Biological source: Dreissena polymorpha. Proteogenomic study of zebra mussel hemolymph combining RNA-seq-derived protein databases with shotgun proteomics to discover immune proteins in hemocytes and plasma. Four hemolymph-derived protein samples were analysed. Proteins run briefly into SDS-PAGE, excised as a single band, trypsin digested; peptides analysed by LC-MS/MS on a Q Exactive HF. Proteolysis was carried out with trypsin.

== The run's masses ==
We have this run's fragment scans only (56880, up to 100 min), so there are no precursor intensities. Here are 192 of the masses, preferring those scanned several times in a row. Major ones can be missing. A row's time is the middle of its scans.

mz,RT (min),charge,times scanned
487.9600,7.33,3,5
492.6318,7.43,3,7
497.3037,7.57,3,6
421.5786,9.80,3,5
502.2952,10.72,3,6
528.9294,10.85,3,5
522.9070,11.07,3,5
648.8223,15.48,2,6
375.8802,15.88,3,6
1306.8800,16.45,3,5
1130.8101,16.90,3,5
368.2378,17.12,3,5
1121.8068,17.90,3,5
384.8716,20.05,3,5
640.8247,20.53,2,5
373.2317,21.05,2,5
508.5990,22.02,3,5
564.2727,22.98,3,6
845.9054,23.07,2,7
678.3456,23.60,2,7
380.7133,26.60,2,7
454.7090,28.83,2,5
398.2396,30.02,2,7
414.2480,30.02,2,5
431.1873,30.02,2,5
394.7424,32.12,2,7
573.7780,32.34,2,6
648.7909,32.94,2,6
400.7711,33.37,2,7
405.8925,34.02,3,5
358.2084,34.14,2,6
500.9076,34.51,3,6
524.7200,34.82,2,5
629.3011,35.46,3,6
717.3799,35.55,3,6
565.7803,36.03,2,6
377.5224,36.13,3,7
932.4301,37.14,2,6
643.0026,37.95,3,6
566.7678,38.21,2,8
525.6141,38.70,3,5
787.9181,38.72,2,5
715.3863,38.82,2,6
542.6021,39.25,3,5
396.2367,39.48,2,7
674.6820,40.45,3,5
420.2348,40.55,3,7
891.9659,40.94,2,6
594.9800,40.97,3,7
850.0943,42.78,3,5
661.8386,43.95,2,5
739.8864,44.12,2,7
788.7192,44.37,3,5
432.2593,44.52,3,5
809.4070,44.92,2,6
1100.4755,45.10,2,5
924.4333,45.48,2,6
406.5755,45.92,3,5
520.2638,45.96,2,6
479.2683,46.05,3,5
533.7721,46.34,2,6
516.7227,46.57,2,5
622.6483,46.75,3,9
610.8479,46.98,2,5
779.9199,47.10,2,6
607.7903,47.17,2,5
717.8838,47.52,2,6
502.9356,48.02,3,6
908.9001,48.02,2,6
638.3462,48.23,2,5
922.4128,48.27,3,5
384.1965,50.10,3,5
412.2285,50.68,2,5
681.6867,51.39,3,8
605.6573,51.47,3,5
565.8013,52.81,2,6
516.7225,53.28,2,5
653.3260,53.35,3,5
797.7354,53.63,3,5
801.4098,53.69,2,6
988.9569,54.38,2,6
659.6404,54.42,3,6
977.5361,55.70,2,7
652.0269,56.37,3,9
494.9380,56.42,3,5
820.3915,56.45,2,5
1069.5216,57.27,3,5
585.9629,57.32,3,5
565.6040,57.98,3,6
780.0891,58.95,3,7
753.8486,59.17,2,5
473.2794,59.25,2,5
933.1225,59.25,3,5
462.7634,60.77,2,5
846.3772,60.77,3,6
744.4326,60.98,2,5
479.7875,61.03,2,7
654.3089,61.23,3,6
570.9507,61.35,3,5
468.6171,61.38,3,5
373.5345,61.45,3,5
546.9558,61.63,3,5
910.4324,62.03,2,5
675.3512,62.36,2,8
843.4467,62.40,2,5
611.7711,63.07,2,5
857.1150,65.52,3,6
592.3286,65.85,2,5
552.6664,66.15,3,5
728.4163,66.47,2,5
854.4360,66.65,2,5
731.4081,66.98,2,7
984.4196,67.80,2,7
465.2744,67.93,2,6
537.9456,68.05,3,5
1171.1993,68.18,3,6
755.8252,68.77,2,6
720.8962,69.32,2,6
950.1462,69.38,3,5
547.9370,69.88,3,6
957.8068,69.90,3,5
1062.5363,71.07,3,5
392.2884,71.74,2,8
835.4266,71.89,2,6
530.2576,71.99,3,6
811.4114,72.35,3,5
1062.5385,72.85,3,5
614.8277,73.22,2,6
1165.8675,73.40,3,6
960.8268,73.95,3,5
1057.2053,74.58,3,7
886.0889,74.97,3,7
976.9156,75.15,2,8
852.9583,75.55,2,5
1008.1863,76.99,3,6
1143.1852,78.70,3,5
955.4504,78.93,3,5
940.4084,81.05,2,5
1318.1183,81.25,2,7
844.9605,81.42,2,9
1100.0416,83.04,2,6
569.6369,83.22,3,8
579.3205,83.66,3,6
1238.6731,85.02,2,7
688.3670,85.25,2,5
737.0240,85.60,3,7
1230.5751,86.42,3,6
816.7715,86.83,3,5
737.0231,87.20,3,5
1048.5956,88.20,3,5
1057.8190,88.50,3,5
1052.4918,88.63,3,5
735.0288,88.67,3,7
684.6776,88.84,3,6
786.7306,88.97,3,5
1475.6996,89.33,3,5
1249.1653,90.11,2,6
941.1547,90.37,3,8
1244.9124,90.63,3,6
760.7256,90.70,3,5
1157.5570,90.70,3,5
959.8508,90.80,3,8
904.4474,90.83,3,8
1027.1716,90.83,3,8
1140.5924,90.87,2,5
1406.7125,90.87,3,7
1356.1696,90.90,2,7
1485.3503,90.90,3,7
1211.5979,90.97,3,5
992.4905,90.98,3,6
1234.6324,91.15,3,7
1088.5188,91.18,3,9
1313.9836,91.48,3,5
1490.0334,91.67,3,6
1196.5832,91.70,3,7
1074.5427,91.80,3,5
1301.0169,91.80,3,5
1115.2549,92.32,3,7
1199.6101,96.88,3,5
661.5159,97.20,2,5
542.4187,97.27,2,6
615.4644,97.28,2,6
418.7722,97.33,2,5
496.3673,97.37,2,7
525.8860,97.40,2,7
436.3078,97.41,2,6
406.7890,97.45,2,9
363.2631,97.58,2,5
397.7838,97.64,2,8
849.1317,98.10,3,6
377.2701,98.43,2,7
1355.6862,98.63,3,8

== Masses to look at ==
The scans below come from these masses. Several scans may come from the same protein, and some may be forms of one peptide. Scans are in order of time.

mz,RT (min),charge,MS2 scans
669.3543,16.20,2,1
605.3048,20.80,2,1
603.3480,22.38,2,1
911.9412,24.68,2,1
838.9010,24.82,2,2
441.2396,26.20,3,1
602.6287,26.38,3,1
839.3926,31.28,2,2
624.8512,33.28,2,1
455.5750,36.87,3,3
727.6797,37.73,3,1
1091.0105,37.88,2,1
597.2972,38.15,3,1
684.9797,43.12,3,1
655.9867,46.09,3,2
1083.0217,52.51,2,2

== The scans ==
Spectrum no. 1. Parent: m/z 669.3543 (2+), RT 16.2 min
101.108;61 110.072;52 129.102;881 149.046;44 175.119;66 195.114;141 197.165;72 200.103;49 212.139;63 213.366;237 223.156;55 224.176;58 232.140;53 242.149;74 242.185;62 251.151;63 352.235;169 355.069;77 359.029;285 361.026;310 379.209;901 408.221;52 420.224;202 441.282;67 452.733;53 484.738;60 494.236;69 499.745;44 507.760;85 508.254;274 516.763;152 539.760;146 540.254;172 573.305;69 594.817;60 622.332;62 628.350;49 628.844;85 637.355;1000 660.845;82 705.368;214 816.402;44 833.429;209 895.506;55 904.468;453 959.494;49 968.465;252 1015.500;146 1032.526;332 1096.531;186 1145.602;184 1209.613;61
Matched peaks: 175.119 is y1 +R, 232.140 is y2 +G, 379.209 is y3 +F, 494.236 is y4 +D, 622.332 is y5 +K, 968.465 is y8 +AQM(ox), 484.738 is y8++, 1096.531 is y9 +Q, 1209.613 is y10 +L, 242.185 is b2 +KL, 441.282 is b4 +QA, 959.494 is b8, 705.368 is y6-CH4SO, 833.429 is y7-CH4SO, 904.468 is y8-CH4SO, 452.733 is y8-CH4SO++, 1032.526 is y9-CH4SO, 539.760 is y9-H2O++, 540.254 is y9-NH3++, 1145.602 is y10-CH4SO, 224.176 is b2-H2O, 352.235 is b3-H2O, 895.506 is b8-CH4SO, 101.108 is a1, 637.355 is p-CH4SO++, 660.845 is p-NH3++
Interpretation: KLQAQM(ox)KDFGR
Probability: 99%
Source protein: Myosin motor domain-containing protein (DPMN_026642, A0A9D4RDQ0)

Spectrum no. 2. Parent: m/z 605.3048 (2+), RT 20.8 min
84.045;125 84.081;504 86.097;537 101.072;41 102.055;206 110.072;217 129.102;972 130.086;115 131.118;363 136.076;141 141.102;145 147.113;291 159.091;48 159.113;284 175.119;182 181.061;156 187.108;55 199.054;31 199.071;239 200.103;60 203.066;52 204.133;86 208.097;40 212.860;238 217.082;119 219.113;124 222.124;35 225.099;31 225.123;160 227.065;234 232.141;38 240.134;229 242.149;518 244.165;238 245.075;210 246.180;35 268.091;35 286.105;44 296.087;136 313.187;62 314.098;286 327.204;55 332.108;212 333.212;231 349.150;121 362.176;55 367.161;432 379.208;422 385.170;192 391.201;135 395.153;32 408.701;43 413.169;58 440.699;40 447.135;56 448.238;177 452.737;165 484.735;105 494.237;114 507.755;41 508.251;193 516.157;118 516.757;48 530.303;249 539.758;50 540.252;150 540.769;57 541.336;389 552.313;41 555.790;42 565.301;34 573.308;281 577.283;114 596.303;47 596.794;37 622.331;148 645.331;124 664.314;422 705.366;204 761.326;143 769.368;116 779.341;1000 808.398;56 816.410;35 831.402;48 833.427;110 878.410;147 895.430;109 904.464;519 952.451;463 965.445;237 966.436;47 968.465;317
Relative to scan 1, this peptide measures about 128.10 Da lighter. Shared peaks include scan 1's y1, y2, y3, y4, y5, y8 and y8++. Shifted by that mass: that scan's b4 to 313.187 (b3 here), b8 to 831.402 (b7 here).
Matched peaks: 175.119 is y1 +R, 232.141 is y2 +G, 379.208 is y3 +F, 494.237 is y4 +D, 622.331 is y5 +K, 769.368 is y6 +M(ox), 968.465 is y8 +AQ, 484.735 is y8++, 242.149 is b2 +LQ, 313.187 is b3 +A, 831.402 is b7, 705.366 is y6-CH4SO, 833.427 is y7-CH4SO, 440.699 is y7-NH3++, 904.464 is y8-CH4SO, 452.737 is y8-CH4SO++, 539.758 is y9-H2O++, 540.252 is y9-NH3++, 225.123 is b2-NH3, 573.308 is p-CH4SO++, 596.303 is p-H2O++, 596.794 is p-NH3++, 84.045 is Imm-Q-NH3, 84.081 is Imm-K-NH3, 86.097 is Imm-L/I, 101.072 is Imm-Q
Interpretation: LQAQM(ox)KDFGR
Probability: 99%
Source protein: Myosin motor domain-containing protein (DPMN_026642, A0A9D4RDQ0)
Another precursor seems to contribute: EDSVDSEDSVK, charge 2, m/z 605.26; its peaks: 147.113 is y1, 245.075 is b2, 246.180 is y2, 332.108 is b3, 333.212 is y3, 448.238 is y4, 577.283 is y5, 664.314 is y6, 779.341 is y7, 878.410 is y8, 965.445 is y9

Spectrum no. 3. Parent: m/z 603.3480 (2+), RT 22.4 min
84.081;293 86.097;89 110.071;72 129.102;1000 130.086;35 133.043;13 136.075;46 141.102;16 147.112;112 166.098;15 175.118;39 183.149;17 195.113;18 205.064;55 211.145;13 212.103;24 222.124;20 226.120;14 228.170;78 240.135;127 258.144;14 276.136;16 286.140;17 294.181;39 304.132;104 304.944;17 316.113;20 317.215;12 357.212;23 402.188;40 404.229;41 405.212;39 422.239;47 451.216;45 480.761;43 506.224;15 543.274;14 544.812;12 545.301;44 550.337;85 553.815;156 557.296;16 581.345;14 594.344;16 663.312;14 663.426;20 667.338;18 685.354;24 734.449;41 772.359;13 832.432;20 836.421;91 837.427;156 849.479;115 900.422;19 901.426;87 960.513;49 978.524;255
Matched peaks: 147.112 is y1 +K, 294.181 is y2 +F, 422.239 is y3 +Q, 550.337 is y4 +K, 734.449 is y6 +AI, 849.479 is y7 +D, 978.524 is y8 +E, 553.815 is y9++ +K, 228.170 is b2 +VK, 357.212 is b3 +E, 543.274 is b5 +DA, 129.102 is y1-H2O, 130.086 is y1-NH3, 404.229 is y3-H2O, 405.212 is y3-NH3, 960.513 is y8-H2O, 480.761 is y8-H2O++, 544.812 is y9-H2O++, 545.301 is y9-NH3++, 211.145 is b2-NH3, 594.344 is p-H2O++, 316.113 is internal EDA, 84.081 is Imm-K-NH3, 86.097 is Imm-L/I
Interpretation: VKEDAIKQFK
Probability: 99%
Source protein: Myosin motor domain-containing protein (DPMN_026642, A0A9D4RDQ0)

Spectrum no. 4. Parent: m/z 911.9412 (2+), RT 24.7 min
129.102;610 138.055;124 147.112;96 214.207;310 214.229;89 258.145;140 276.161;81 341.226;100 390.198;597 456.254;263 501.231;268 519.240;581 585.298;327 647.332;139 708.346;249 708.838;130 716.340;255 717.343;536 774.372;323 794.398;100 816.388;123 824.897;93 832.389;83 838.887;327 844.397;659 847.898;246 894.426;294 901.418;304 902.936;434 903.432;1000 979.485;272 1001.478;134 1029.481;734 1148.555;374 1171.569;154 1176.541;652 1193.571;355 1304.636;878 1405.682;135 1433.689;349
Matched peaks: 147.112 is y1 +K, 390.198 is y3 +NE, 519.240 is y4 +E, 647.332 is y5 +K, 794.398 is y6 +F, 979.485 is y8 +GQ, 341.226 is b3 +LAR, 456.254 is b4 +D, 585.298 is b5 +E, 716.340 is b6 +M, 844.397 is b7 +Q, 901.418 is b8 +G, 1029.481 is b9 +Q, 1176.541 is b10 +F, 1304.636 is b11 +K, 1433.689 is b12 +E, 717.343 is b12++, 774.372 is b13++ +N, 838.887 is b14++ +E, 129.102 is y1-H2O, 258.145 is y2-H2O, 501.231 is y4-H2O, 708.346 is b12-H2O++, 708.838 is b12-NH3++, 1001.478 is a9, 1148.555 is a10, 1405.682 is a12, 902.936 is p-H2O++, 903.432 is p-NH3++
Interpretation: LARDEMQGQFKENEK
Probability: 99%
Source protein: Myosin motor domain-containing protein (DPMN_026642, A0A9D4RDQ0)

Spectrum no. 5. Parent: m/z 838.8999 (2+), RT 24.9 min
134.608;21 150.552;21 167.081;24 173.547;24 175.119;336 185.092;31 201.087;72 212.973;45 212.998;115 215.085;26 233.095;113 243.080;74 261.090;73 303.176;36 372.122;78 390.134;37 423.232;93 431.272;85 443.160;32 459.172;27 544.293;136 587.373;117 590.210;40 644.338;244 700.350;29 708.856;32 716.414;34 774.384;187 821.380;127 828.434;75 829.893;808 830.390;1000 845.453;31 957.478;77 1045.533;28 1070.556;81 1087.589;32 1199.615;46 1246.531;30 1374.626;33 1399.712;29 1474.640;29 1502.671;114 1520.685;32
Matched peaks: 175.119 is y1 +R, 303.176 is y2 +Q, 431.272 is y3 +K, 587.373 is y4 +R, 716.414 is y5 +E, 845.453 is y6 +E, 423.232 is y6++, 1087.589 is y8 +LE, 544.293 is y8++, 644.338 is y10++ +AE, 708.856 is y11++ +E, 774.384 is y12++ +M, 261.090 is b2 +EM, 390.134 is b3 +E, 590.210 is b5 +AE, 1246.531 is b10, 1374.626 is b11 +K, 1502.671 is b12 +Q, 828.434 is y6-NH3, 957.478 is y7-NH3, 1070.556 is y8-NH3, 1199.615 is y9-NH3, 700.350 is y11-NH3++, 243.080 is b2-H2O, 372.122 is b3-H2O, 443.160 is b4-H2O, 233.095 is a2, 829.893 is p-H2O++, 830.390 is p-NH3++, 201.087 is internal EA
Interpretation: EMEAELEEERKQR
Probability: 99%
Source protein: Myosin motor domain-containing protein (DPMN_026642, A0A9D4RDQ0)

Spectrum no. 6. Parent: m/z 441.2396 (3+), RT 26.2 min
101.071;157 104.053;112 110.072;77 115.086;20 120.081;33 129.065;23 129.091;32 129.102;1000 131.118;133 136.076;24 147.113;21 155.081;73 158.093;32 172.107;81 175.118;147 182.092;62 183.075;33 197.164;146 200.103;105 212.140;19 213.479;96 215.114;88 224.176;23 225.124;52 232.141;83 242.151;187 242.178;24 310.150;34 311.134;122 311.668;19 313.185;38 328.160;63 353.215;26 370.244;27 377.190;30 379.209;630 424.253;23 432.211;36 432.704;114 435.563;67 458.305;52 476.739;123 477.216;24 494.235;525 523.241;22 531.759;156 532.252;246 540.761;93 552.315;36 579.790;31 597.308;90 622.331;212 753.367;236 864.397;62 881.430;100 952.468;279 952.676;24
Relative to scan 1, this peptide measures about 16.00 Da lighter. The peaks in common include that scan's y1, y2, y3, y4 and y5. Moved by the same mass, divided by the ion's charge: that scan's y8 to 952.468, y8++ to 476.739.
Matched peaks: 175.118 is y1 +R, 232.141 is y2 +G, 379.209 is y3 +F, 494.235 is y4 +D, 622.331 is y5 +K, 311.668 is y5++, 753.367 is y6 +M, 377.190 is y6++, 881.430 is y7 +Q, 952.468 is y8 +A, 476.739 is y8++, 540.761 is y9++ +Q, 597.308 is y10++ +L, 370.244 is b3 +KLQ, 158.093 is y1-NH3, 215.114 is y2-NH3, 864.397 is y7-NH3, 432.211 is y7-H2O++, 432.704 is y7-NH3++, 531.759 is y9-H2O++, 532.252 is y9-NH3++, 224.176 is b2-H2O, 353.215 is b3-NH3, 424.253 is b4-NH3, 212.140 is b4-H2O++, 552.315 is b5-NH3, 435.563 is p-NH3+++, 172.107 is internal QA-CO, 200.103 is internal QA, 242.151 is internal LQ, 313.185 is internal LQA, 328.160 is internal QAQ, 101.071 is Imm-Q, 104.053 is Imm-M, 120.081 is Imm-F
Interpretation: KLQAQMKDFGR
Probability: 99%
Source protein: Myosin motor domain-containing protein (DPMN_026642, A0A9D4RDQ0)

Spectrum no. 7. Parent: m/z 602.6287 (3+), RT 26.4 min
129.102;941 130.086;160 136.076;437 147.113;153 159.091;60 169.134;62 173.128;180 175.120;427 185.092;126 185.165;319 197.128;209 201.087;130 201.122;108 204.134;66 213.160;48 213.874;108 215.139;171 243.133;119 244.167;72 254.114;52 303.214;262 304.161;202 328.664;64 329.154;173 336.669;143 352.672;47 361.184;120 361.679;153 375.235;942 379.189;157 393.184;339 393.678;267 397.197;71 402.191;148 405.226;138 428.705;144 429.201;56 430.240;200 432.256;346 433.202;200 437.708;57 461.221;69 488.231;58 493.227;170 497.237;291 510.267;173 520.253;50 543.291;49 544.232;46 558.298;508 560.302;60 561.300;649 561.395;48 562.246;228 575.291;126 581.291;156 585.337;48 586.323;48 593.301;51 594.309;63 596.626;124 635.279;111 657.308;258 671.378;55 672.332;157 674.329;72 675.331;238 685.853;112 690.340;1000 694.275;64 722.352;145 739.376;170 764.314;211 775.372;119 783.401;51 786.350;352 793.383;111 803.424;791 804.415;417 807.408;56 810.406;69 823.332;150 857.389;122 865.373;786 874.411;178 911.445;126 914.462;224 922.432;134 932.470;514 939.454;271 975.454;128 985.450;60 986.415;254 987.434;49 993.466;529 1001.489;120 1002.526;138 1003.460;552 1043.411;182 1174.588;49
Matched peaks: 147.113 is y1 +K, 303.214 is y2 +R, 432.256 is y3 +E, 561.300 is y4 +E, 690.340 is y5 +E, 803.424 is y6 +L, 932.470 is y7 +E, 674.329 is b5, 402.191 is b6++ +E, 874.411 is b7 +A, 437.708 is b7++, 1003.460 is b8 +E, 129.102 is y1-H2O, 130.086 is y1-NH3, 543.291 is y4-H2O, 672.332 is y5-H2O, 336.669 is y5-H2O++, 914.462 is y7-H2O, 510.267 is b4-NH3, 657.308 is b5-NH3, 328.664 is b5-H2O++, 329.154 is b5-NH3++, 739.376 is b6-CH4SO, 786.350 is b6-NH3, 393.184 is b6-H2O++, 393.678 is b6-NH3++, 810.406 is b7-CH4SO, 857.389 is b7-NH3, 428.705 is b7-H2O++, 939.454 is b8-CH4SO, 985.450 is b8-H2O, 493.227 is b8-H2O++, 975.454 is a8, 581.291 is p-CH4SO+++, 596.626 is p-H2O+++
Interpretation: QLREM(ox)EAELEEERK
Probability: 99%
Source protein: Myosin motor domain-containing protein (DPMN_026642, A0A9D4RDQ0)
Another precursor seems to contribute: VIKTEDDVMR, charge 2, m/z 603.31; its peaks: 175.120 is y1, 213.160 is b2, 405.226 is y3, 520.253 is y4, 635.279 is y5, 865.373 is y7, 993.466 is y8

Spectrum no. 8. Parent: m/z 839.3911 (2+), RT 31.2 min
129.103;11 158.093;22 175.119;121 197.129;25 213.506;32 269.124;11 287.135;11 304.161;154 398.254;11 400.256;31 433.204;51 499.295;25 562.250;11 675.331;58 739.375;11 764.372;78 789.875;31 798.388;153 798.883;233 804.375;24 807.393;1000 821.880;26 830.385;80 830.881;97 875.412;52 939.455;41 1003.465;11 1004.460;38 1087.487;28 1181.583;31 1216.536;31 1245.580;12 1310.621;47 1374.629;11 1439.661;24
Relative to scan 7, the neutral mass is about 128.10 Da lighter. Recurring here: that scan's b8. Shifted by that mass: scan 7's y2 to 175.119 (y1 here), y3 to 304.161 (y2 here), y4 to 433.204 (y3 here), y5 to 562.250 (y4 here), y6 to 675.331 (y5 here).
Matched peaks: 175.119 is y1 +R, 304.161 is y2 +E, 433.204 is y3 +E, 562.250 is y4 +E, 675.331 is y5 +L, 804.375 is y6 +E, 875.412 is y7 +A, 1004.460 is y8 +E, 398.254 is b3 +QLR, 1003.465 is b8, 1245.580 is b10 +LE, 1374.629 is b11 +E, 158.093 is y1-NH3, 287.135 is y2-NH3, 1087.487 is y9-CH4SO, 1216.536 is y10-CH4SO, 739.375 is b6-CH4SO, 939.455 is b8-CH4SO, 1181.583 is b10-CH4SO, 1310.621 is b11-CH4SO, 1439.661 is b12-CH4SO, 807.393 is p-CH4SO++, 830.385 is p-H2O++, 830.881 is p-NH3++
Interpretation: QLREM(ox)EAELEEER
Probability: 99%
Source protein: Myosin motor domain-containing protein (DPMN_026642, A0A9D4RDQ0)

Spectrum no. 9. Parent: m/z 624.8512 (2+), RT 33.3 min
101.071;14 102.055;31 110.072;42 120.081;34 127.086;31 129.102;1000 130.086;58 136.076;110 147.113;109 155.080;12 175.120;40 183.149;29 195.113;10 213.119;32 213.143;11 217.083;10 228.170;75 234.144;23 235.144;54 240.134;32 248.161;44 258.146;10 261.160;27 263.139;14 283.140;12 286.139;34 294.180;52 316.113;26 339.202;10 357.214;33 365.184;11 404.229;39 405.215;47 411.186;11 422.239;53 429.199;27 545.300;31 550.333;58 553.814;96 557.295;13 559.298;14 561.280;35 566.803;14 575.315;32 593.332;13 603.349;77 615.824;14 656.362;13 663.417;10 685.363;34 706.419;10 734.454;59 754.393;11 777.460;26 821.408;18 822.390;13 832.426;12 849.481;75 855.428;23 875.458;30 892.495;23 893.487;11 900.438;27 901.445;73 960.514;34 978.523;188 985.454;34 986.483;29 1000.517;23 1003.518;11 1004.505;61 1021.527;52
Relative to scan 3, the neutral mass is about 43.01 Da heavier. Recurring here: that scan's b2, b3, y1, y2 and y3. Shifted by that mass, divided by the ion's charge: that scan's y6 to 777.460, y8 to 1021.527, y9++ to 575.315.
Matched peaks: 147.113 is y1 +K, 294.180 is y2 +F, 422.239 is y3 +Q, 706.419 is y5 +IK(carb), 777.460 is y6 +A, 1021.527 is y8 +ED, 575.315 is y9++ +K, 228.170 is b2 +VK, 357.214 is b3 +E, 656.362 is b6 +DAI, 129.102 is y1-H2O, 130.086 is y1-NH3, 404.229 is y3-H2O, 405.215 is y3-NH3, 875.458 is y7-NH3, 1003.518 is y8-H2O, 1004.505 is y8-NH3, 566.803 is y9-NH3++, 339.202 is b3-H2O, 263.139 is b5-H2O++, 316.113 is internal EDA, 429.199 is internal EDAI, 101.071 is Imm-Q, 102.055 is Imm-E, 120.081 is Imm-F
Interpretation: VKEDAIK(carb)QFK
Probability: 85%
Not ruled out: something else 15%
Source protein: Myosin motor domain-containing protein (DPMN_026642, A0A9D4RDQ0)

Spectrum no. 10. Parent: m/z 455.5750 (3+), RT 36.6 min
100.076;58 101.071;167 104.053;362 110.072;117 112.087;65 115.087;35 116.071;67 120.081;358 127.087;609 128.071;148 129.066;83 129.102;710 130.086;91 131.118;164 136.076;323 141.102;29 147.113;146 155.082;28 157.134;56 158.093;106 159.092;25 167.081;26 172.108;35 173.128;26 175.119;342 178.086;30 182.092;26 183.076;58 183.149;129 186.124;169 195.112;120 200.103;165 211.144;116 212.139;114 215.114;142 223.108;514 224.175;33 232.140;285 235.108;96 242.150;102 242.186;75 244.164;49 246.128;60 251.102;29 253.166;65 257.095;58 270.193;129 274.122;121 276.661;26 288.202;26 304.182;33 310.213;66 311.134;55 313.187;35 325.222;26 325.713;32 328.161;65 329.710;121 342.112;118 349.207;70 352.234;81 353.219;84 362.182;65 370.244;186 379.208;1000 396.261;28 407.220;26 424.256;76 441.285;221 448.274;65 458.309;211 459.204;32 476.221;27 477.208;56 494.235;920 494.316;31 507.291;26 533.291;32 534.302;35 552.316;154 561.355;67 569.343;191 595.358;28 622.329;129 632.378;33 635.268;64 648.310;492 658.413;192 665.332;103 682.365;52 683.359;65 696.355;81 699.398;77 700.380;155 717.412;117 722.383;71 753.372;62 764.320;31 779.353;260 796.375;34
Compared with scan 6, this peptide measures about 43.01 Da heavier. The peaks in common include scan 6's b3, y1, y2, y3 and y4. Shifted by that mass: scan 6's y5 to 665.332, y6 to 796.375.
Matched peaks: 175.119 is y1 +R, 232.140 is y2 +G, 379.208 is y3 +F, 494.235 is y4 +D, 665.332 is y5 +K(carb), 796.375 is y6 +M, 242.186 is b2 +KL, 370.244 is b3 +Q, 441.285 is b4 +A, 569.343 is b5 +Q, 700.380 is b6 +M, 158.093 is y1-NH3, 215.114 is y2-NH3, 362.182 is y3-NH3, 476.221 is y4-H2O, 477.208 is y4-NH3, 648.310 is y5-NH3, 779.353 is y6-NH3, 224.175 is b2-H2O, 352.234 is b3-H2O, 353.219 is b3-NH3, 424.256 is b4-NH3, 212.139 is b4-H2O++, 552.316 is b5-NH3, 276.661 is b5-NH3++, 682.365 is b6-H2O, 683.359 is b6-NH3, 172.108 is internal QA-CO, 200.103 is internal QA, 242.150 is internal LQ, 313.187 is internal LQA, 328.161 is internal QAQ, 459.204 is internal QAQM, 101.071 is Imm-Q, 104.053 is Imm-M, 112.087 is Imm-R-NH3, 120.081 is Imm-F
Interpretation: KLQAQMK(carb)DFGR
Probability: 90%
Source protein: Myosin motor domain-containing protein (DPMN_026642, A0A9D4RDQ0)

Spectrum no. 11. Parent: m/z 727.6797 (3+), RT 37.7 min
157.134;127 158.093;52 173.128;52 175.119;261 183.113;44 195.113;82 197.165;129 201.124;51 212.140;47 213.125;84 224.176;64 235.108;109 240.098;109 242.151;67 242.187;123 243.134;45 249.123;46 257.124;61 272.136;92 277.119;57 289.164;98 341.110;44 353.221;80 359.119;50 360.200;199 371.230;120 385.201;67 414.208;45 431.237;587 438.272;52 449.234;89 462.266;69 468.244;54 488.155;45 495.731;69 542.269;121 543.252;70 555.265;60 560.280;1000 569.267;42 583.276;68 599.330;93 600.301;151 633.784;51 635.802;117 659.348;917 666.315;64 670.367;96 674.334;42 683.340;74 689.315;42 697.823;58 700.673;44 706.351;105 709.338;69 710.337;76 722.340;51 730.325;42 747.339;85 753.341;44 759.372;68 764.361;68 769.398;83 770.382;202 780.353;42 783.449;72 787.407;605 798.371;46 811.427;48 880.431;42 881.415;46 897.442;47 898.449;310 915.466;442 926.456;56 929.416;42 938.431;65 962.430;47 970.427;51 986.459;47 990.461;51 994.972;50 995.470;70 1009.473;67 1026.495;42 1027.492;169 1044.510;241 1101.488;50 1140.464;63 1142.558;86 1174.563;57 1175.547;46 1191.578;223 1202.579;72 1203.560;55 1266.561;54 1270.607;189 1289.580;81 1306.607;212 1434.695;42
Matched peaks: 175.119 is y1 +R, 289.164 is y2 +N, 360.200 is y3 +A, 431.237 is y4 +A, 560.280 is y5 +E, 659.348 is y6 +V, 787.407 is y7 +Q, 915.466 is y8 +Q, 1044.510 is y9 +E, 1191.578 is y10 +F, 1306.607 is y11 +D, 1434.695 is y12 +K, 970.427 is y16++, 242.187 is b2 +KL, 371.230 is b3 +E, 600.301 is b5 +ND, 747.339 is b6 +M(ox), 990.461 is b8 +KD, 495.731 is b8++, 569.267 is b9++ +F, 1266.561 is b10 +E, 633.784 is b10++, 697.823 is b11++ +Q, 158.093 is y1-NH3, 272.136 is y2-NH3, 414.208 is y4-NH3, 542.269 is y5-H2O, 543.252 is y5-NH3, 769.398 is y7-H2O, 770.382 is y7-NH3, 385.201 is y7-H2O++, 449.234 is y8-H2O++, 1026.495 is y9-H2O, 1027.492 is y9-NH3, 1289.580 is y11-NH3, 709.338 is y12-NH3++, 224.176 is b2-H2O, 353.221 is b3-H2O, 468.244 is b4-NH3, 583.276 is b5-NH3, 683.340 is b6-CH4SO, 811.427 is b7-CH4SO, 926.456 is b8-CH4SO, 1202.579 is b10-CH4SO, 753.341 is b12-NH3++, 938.431 is b16-NH3++, 706.351 is p-CH4SO+++, 243.134 is internal LE, 249.123 is internal FE-CO, 257.124 is internal QQ, 277.119 is internal FE, 341.110 is internal END-H2O, 359.119 is internal END
Interpretation: KLENDM(ox)KDFEQQVEAANR
Probability: 99%
Source protein: Myosin motor domain-containing protein (DPMN_026642, A0A9D4RDQ0)

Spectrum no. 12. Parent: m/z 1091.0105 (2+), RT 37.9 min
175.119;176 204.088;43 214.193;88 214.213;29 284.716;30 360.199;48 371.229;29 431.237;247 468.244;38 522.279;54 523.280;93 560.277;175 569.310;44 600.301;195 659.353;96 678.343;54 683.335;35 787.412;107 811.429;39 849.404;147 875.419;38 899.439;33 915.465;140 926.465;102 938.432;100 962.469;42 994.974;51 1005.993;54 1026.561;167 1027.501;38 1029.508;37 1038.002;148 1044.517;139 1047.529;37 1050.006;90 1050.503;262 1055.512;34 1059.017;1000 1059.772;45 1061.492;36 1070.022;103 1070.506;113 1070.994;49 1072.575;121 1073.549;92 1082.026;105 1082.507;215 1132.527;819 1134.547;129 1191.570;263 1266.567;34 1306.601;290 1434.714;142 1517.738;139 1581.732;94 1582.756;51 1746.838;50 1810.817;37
The same neutral mass as scan 11, in a different charge state and at about the same time. The peaks in common include that scan's y5, y6, y7, y8, y9, y10, y11 and y12.
Matched peaks: 175.119 is y1 +R, 360.199 is y3 +AN, 431.237 is y4 +A, 560.277 is y5 +E, 659.353 is y6 +V, 787.412 is y7 +Q, 915.465 is y8 +Q, 1044.517 is y9 +E, 1191.570 is y10 +F, 1306.601 is y11 +D, 1434.714 is y12 +K, 1581.732 is y13 +M(ox), 1810.817 is y15 +ND, 371.229 is b3 +KLE, 600.301 is b5 +ND, 875.419 is b7 +M(ox)K, 1266.567 is b10 +DFE, 1517.738 is y13-CH4SO, 468.244 is b4-NH3, 683.335 is b6-CH4SO, 811.429 is b7-CH4SO, 938.432 is b16-NH3++, 994.974 is b17-H2O++, 214.193 is a2, 1059.017 is p-CH4SO++, 1082.026 is p-H2O++, 1082.507 is p-NH3++
Interpretation: KLENDM(ox)KDFEQQVEAANR
Probability: 90%
Source protein: Myosin motor domain-containing protein (DPMN_026642, A0A9D4RDQ0)

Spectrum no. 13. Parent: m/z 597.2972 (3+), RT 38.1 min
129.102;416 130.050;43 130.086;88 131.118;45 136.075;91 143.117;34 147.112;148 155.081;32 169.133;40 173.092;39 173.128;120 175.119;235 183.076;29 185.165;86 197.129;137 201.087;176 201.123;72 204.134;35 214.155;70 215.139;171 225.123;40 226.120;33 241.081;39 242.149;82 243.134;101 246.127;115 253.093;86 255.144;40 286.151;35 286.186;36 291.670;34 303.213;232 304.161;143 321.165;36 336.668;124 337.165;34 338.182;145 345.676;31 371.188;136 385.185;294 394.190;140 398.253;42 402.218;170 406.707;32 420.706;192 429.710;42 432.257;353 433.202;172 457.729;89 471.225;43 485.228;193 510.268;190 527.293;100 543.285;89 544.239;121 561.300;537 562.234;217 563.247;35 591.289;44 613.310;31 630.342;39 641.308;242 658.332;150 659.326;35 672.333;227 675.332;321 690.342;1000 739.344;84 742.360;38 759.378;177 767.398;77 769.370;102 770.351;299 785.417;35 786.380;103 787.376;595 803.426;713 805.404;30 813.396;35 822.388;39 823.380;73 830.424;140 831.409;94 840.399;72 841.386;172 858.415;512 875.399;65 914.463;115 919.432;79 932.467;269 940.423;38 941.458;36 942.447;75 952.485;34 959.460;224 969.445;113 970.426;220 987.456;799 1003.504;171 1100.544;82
Against scan 7, this peptide measures about 15.99 Da lighter. Shared peaks include that scan's y1, y2, y3, y4, y5, y6 and y7. Moved by the same mass, divided by the ion's charge: that scan's b5 to 658.332, b6++ to 394.190, b7 to 858.415, b7++ to 429.710, b8 to 987.456.
Matched peaks: 147.112 is y1 +K, 303.213 is y2 +R, 432.257 is y3 +E, 561.300 is y4 +E, 690.342 is y5 +E, 345.676 is y5++, 803.426 is y6 +L, 402.218 is y6++, 932.467 is y7 +E, 1003.504 is y8 +A, 831.409 is y13++, 242.149 is b2 +QL, 398.253 is b3 +R, 527.293 is b4 +E, 658.332 is b5 +M, 787.376 is b6 +E, 394.190 is b6++, 858.415 is b7 +A, 429.710 is b7++, 987.456 is b8 +E, 1100.544 is b9 +L, 822.388 is b13++, 129.102 is y1-H2O, 130.086 is y1-NH3, 286.186 is y2-NH3, 543.285 is y4-H2O, 672.333 is y5-H2O, 336.668 is y5-H2O++, 337.165 is y5-NH3++, 785.417 is y6-H2O, 914.463 is y7-H2O, 457.729 is y7-H2O++, 225.123 is b2-NH3, 510.268 is b4-NH3, 255.144 is b4-H2O++, 641.308 is b5-NH3, 769.370 is b6-H2O, 770.351 is b6-NH3, 385.185 is b6-H2O++, 840.399 is b7-H2O, 841.386 is b7-NH3, 420.706 is b7-H2O++, 969.445 is b8-H2O, 970.426 is b8-NH3, 485.228 is b8-H2O++, 214.155 is a2, 630.342 is a5, 759.378 is a6, 959.460 is a8, 591.289 is p-H2O+++, 173.092 is internal EA-CO, 183.076 is internal EA-H2O, 201.087 is internal EA, 215.139 is internal EL-CO, 243.134 is internal EL, 286.151 is internal RE, 544.239 is internal EEER
Interpretation: QLREMEAELEEERK
Probability: 99%
Source protein: Myosin motor domain-containing protein (DPMN_026642, A0A9D4RDQ0)

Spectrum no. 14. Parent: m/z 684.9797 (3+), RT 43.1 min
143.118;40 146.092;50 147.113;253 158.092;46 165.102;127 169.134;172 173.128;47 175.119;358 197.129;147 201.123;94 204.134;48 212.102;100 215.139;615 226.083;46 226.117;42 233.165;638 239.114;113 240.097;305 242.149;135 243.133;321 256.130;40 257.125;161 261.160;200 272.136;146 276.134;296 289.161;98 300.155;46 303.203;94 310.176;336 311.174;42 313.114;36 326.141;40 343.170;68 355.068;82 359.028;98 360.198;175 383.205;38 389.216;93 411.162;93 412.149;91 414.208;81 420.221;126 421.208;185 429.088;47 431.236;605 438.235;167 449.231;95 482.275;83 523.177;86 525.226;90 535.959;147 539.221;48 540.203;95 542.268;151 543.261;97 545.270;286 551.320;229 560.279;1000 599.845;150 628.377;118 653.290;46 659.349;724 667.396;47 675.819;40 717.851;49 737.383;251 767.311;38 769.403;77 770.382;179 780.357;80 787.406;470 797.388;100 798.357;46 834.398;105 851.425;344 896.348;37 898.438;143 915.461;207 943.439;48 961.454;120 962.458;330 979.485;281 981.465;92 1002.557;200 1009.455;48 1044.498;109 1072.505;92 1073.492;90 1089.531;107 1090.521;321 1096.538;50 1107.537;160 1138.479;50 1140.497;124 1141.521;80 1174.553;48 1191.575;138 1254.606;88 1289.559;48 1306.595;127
Against scan 12, the neutral mass is about 128.09 Da lighter. Shared peaks include that scan's y4, y5, y6, y7, y8, y9, y10 and y11. Shifted by that mass: scan 12's b3 to 243.133 (b2 here), b10 to 1138.479 (b9 here).
Matched peaks: 175.119 is y1 +R, 289.161 is y2 +N, 360.198 is y3 +A, 431.236 is y4 +A, 560.279 is y5 +E, 659.349 is y6 +V, 787.406 is y7 +Q, 915.461 is y8 +Q, 1044.498 is y9 +E, 1191.575 is y10 +F, 1306.595 is y11 +D, 717.851 is y12++ +K, 243.133 is b2 +LE, 1138.479 is b9, 158.092 is y1-NH3, 272.136 is y2-NH3, 343.170 is y3-NH3, 414.208 is y4-NH3, 542.268 is y5-H2O, 770.382 is y7-NH3, 898.438 is y8-NH3, 449.231 is y8-H2O++, 1174.553 is y10-NH3, 798.357 is b7-CH4SO, 215.139 is a2, 257.125 is internal AAN, 300.155 is internal VEA
Interpretation: LENDM(ox)KDFEQQVEAANR
Probability: 99%
Source protein: Myosin motor domain-containing protein (DPMN_026642, A0A9D4RDQ0)

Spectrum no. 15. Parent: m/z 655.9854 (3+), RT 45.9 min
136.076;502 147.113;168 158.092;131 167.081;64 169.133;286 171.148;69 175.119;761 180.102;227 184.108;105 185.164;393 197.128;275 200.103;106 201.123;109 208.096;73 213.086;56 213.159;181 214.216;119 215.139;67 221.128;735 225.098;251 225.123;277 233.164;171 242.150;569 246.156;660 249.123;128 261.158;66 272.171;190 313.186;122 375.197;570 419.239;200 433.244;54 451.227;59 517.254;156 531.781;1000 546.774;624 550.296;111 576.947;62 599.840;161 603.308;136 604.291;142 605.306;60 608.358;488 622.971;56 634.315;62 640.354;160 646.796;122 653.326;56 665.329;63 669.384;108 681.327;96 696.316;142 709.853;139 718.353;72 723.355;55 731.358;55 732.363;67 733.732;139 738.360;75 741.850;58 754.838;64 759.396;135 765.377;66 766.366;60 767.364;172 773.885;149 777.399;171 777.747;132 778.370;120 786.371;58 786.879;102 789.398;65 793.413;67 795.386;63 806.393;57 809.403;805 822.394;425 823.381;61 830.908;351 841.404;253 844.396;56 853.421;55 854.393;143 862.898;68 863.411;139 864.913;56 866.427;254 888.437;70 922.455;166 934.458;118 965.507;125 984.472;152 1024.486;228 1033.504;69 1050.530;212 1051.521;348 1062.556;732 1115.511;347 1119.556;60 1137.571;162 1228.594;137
Against scan 2, this peptide measures about 756.34 Da heavier. Shared peaks include scan 2's b2, b3 and y1. Shifted by that mass, divided by the ion's charge: scan 2's y8++ to 862.898 (y14++ here).
Matched peaks: 175.119 is y1 +R, 246.156 is y2 +A, 375.197 is y3 +E, 603.308 is y5 +LD, 732.363 is y6 +E, 546.774 is y9++ +FGR, 604.291 is y10++ +D, 862.898 is y14++, 242.150 is b2 +LQ, 313.186 is b3 +A, 158.092 is y1-NH3, 681.327 is y11-NH3++, 754.838 is y12-NH3++, 830.908 is y14-CH4SO++, 854.393 is y14-NH3++, 225.123 is b2-NH3
Interpretation: LQAQM(ox)K(carb)DFGRELDEAR
Probability: 75%
Not ruled out: something else 25%
Source protein: Myosin motor domain-containing protein (DPMN_026642, A0A9D4RDQ0), if the peptide is right

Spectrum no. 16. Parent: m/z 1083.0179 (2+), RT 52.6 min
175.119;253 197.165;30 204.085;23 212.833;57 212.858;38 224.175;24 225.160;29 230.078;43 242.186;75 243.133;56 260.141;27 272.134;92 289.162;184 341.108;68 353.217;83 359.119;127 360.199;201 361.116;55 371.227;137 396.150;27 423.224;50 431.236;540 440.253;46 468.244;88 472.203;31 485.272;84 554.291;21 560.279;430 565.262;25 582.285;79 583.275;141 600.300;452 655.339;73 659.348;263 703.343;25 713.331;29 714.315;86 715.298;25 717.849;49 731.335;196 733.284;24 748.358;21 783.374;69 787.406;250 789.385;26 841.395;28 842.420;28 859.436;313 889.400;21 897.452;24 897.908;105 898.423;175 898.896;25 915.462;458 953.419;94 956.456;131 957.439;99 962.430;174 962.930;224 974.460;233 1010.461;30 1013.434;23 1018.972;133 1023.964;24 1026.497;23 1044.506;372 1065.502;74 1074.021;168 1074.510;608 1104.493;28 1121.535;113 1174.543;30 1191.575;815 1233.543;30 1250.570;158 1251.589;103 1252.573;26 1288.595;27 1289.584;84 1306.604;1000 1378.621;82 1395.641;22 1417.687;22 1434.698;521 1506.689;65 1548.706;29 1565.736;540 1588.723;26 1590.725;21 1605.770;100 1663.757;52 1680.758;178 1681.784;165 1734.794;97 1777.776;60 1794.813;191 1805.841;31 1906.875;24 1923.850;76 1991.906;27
Against scan 12, the neutral mass is about 15.99 Da lighter. Recurring here: that scan's y5, y6, y7, y8, y9, y10, y11 and y12. Shifted by that mass: scan 12's b7 to 859.436, b10 to 1250.570, y13 to 1565.736, y15 to 1794.813.
Matched peaks: 175.119 is y1 +R, 289.162 is y2 +N, 360.199 is y3 +A, 431.236 is y4 +A, 560.279 is y5 +E, 659.348 is y6 +V, 787.406 is y7 +Q, 915.462 is y8 +Q, 1044.506 is y9 +E, 1191.575 is y10 +F, 1306.604 is y11 +D, 1434.698 is y12 +K, 717.849 is y12++, 1565.736 is y13 +M, 783.374 is y13++, 1680.758 is y14 +D, 1794.813 is y15 +N, 897.908 is y15++, 1923.850 is y16 +E, 962.430 is y16++, 1018.972 is y17++ +L, 242.186 is b2 +KL, 371.227 is b3 +E, 485.272 is b4 +N, 600.300 is b5 +D, 731.335 is b6 +M, 859.436 is b7 +K, 974.460 is b8 +D, 1121.535 is b9 +F, 1250.570 is b10 +E, 1378.621 is b11 +Q, 1506.689 is b12 +Q, 1605.770 is b13 +V, 1734.794 is b14 +E, 1805.841 is b15 +A, 272.134 is y2-NH3, 897.452 is y8-H2O, 1026.497 is y9-H2O, 1174.543 is y10-NH3, 1288.595 is y11-H2O, 1289.584 is y11-NH3, 1548.706 is y13-NH3, 1777.776 is y15-NH3, 889.400 is y15-NH3++, 953.419 is y16-H2O++, 1010.461 is y17-NH3++, 224.175 is b2-H2O, 225.160 is b2-NH3, 353.217 is b3-H2O, 468.244 is b4-NH3, 582.285 is b5-H2O, 583.275 is b5-NH3, 713.331 is b6-H2O, 714.315 is b6-NH3, 956.456 is b8-H2O, 957.439 is b8-NH3, 1104.493 is b9-NH3, 1233.543 is b10-NH3, 1588.723 is b13-NH3, 703.343 is a6, 1074.021 is p-H2O++, 1074.510 is p-NH3++, 230.078 is internal ND, 243.133 is internal LE, 260.141 is internal MK, 341.108 is internal END-H2O, 359.119 is internal END, 361.116 is internal NDM, 472.203 is internal LEND, 962.930 is y16++ 13C
Interpretation: KLENDMKDFEQQVEAANR
Probability: 99%
Source protein: Myosin motor domain-containing protein (DPMN_026642, A0A9D4RDQ0)

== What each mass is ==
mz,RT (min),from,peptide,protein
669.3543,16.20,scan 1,KLQAQM(ox)KDFGR,Myosin motor domain-containing protein (A0A9D4RDQ0)
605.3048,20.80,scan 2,LQAQM(ox)KDFGR,Myosin motor domain-containing protein (A0A9D4RDQ0)
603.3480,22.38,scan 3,VKEDAIKQFK,Myosin motor domain-containing protein (A0A9D4RDQ0)
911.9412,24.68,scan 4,LARDEMQGQFKENEK,Myosin motor domain-containing protein (A0A9D4RDQ0)
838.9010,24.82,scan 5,EMEAELEEERKQR,Myosin motor domain-containing protein (A0A9D4RDQ0)
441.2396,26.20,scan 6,KLQAQMKDFGR,Myosin motor domain-containing protein (A0A9D4RDQ0)
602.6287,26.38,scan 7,QLREM(ox)EAELEEERK,Myosin motor domain-containing protein (A0A9D4RDQ0)
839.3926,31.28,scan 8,QLREM(ox)EAELEEER,Myosin motor domain-containing protein (A0A9D4RDQ0)
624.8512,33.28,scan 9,VKEDAIK(carb)QFK,Myosin motor domain-containing protein (A0A9D4RDQ0)
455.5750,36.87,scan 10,KLQAQMK(carb)DFGR,Myosin motor domain-containing protein (A0A9D4RDQ0)
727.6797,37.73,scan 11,KLENDM(ox)KDFEQQVEAANR,Myosin motor domain-containing protein (A0A9D4RDQ0)
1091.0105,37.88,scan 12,KLENDM(ox)KDFEQQVEAANR,Myosin motor domain-containing protein (A0A9D4RDQ0)
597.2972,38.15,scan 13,QLREMEAELEEERK,Myosin motor domain-containing protein (A0A9D4RDQ0)
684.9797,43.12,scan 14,LENDM(ox)KDFEQQVEAANR,Myosin motor domain-containing protein (A0A9D4RDQ0)
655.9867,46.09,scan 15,LQAQM(ox)K(carb)DFGRELDEAR (uncertain),"Myosin motor domain-containing protein (A0A9D4RDQ0), if the peptide is right"
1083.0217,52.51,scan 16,KLENDMKDFEQQVEAANR,Myosin motor domain-containing protein (A0A9D4RDQ0)

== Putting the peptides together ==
- Scans 1, 2, 3, 4, 5, 6, 7, 8, 9, 10, 11, 12, 13, 14 and 16: 9 peptides of Myosin motor domain-containing protein (DPMN_026642, A0A9D4RDQ0). These scans cover residues 1490-1505, 1514-1552 and 1559-1573 of its 1856 residues. Scan 15 may belong here too.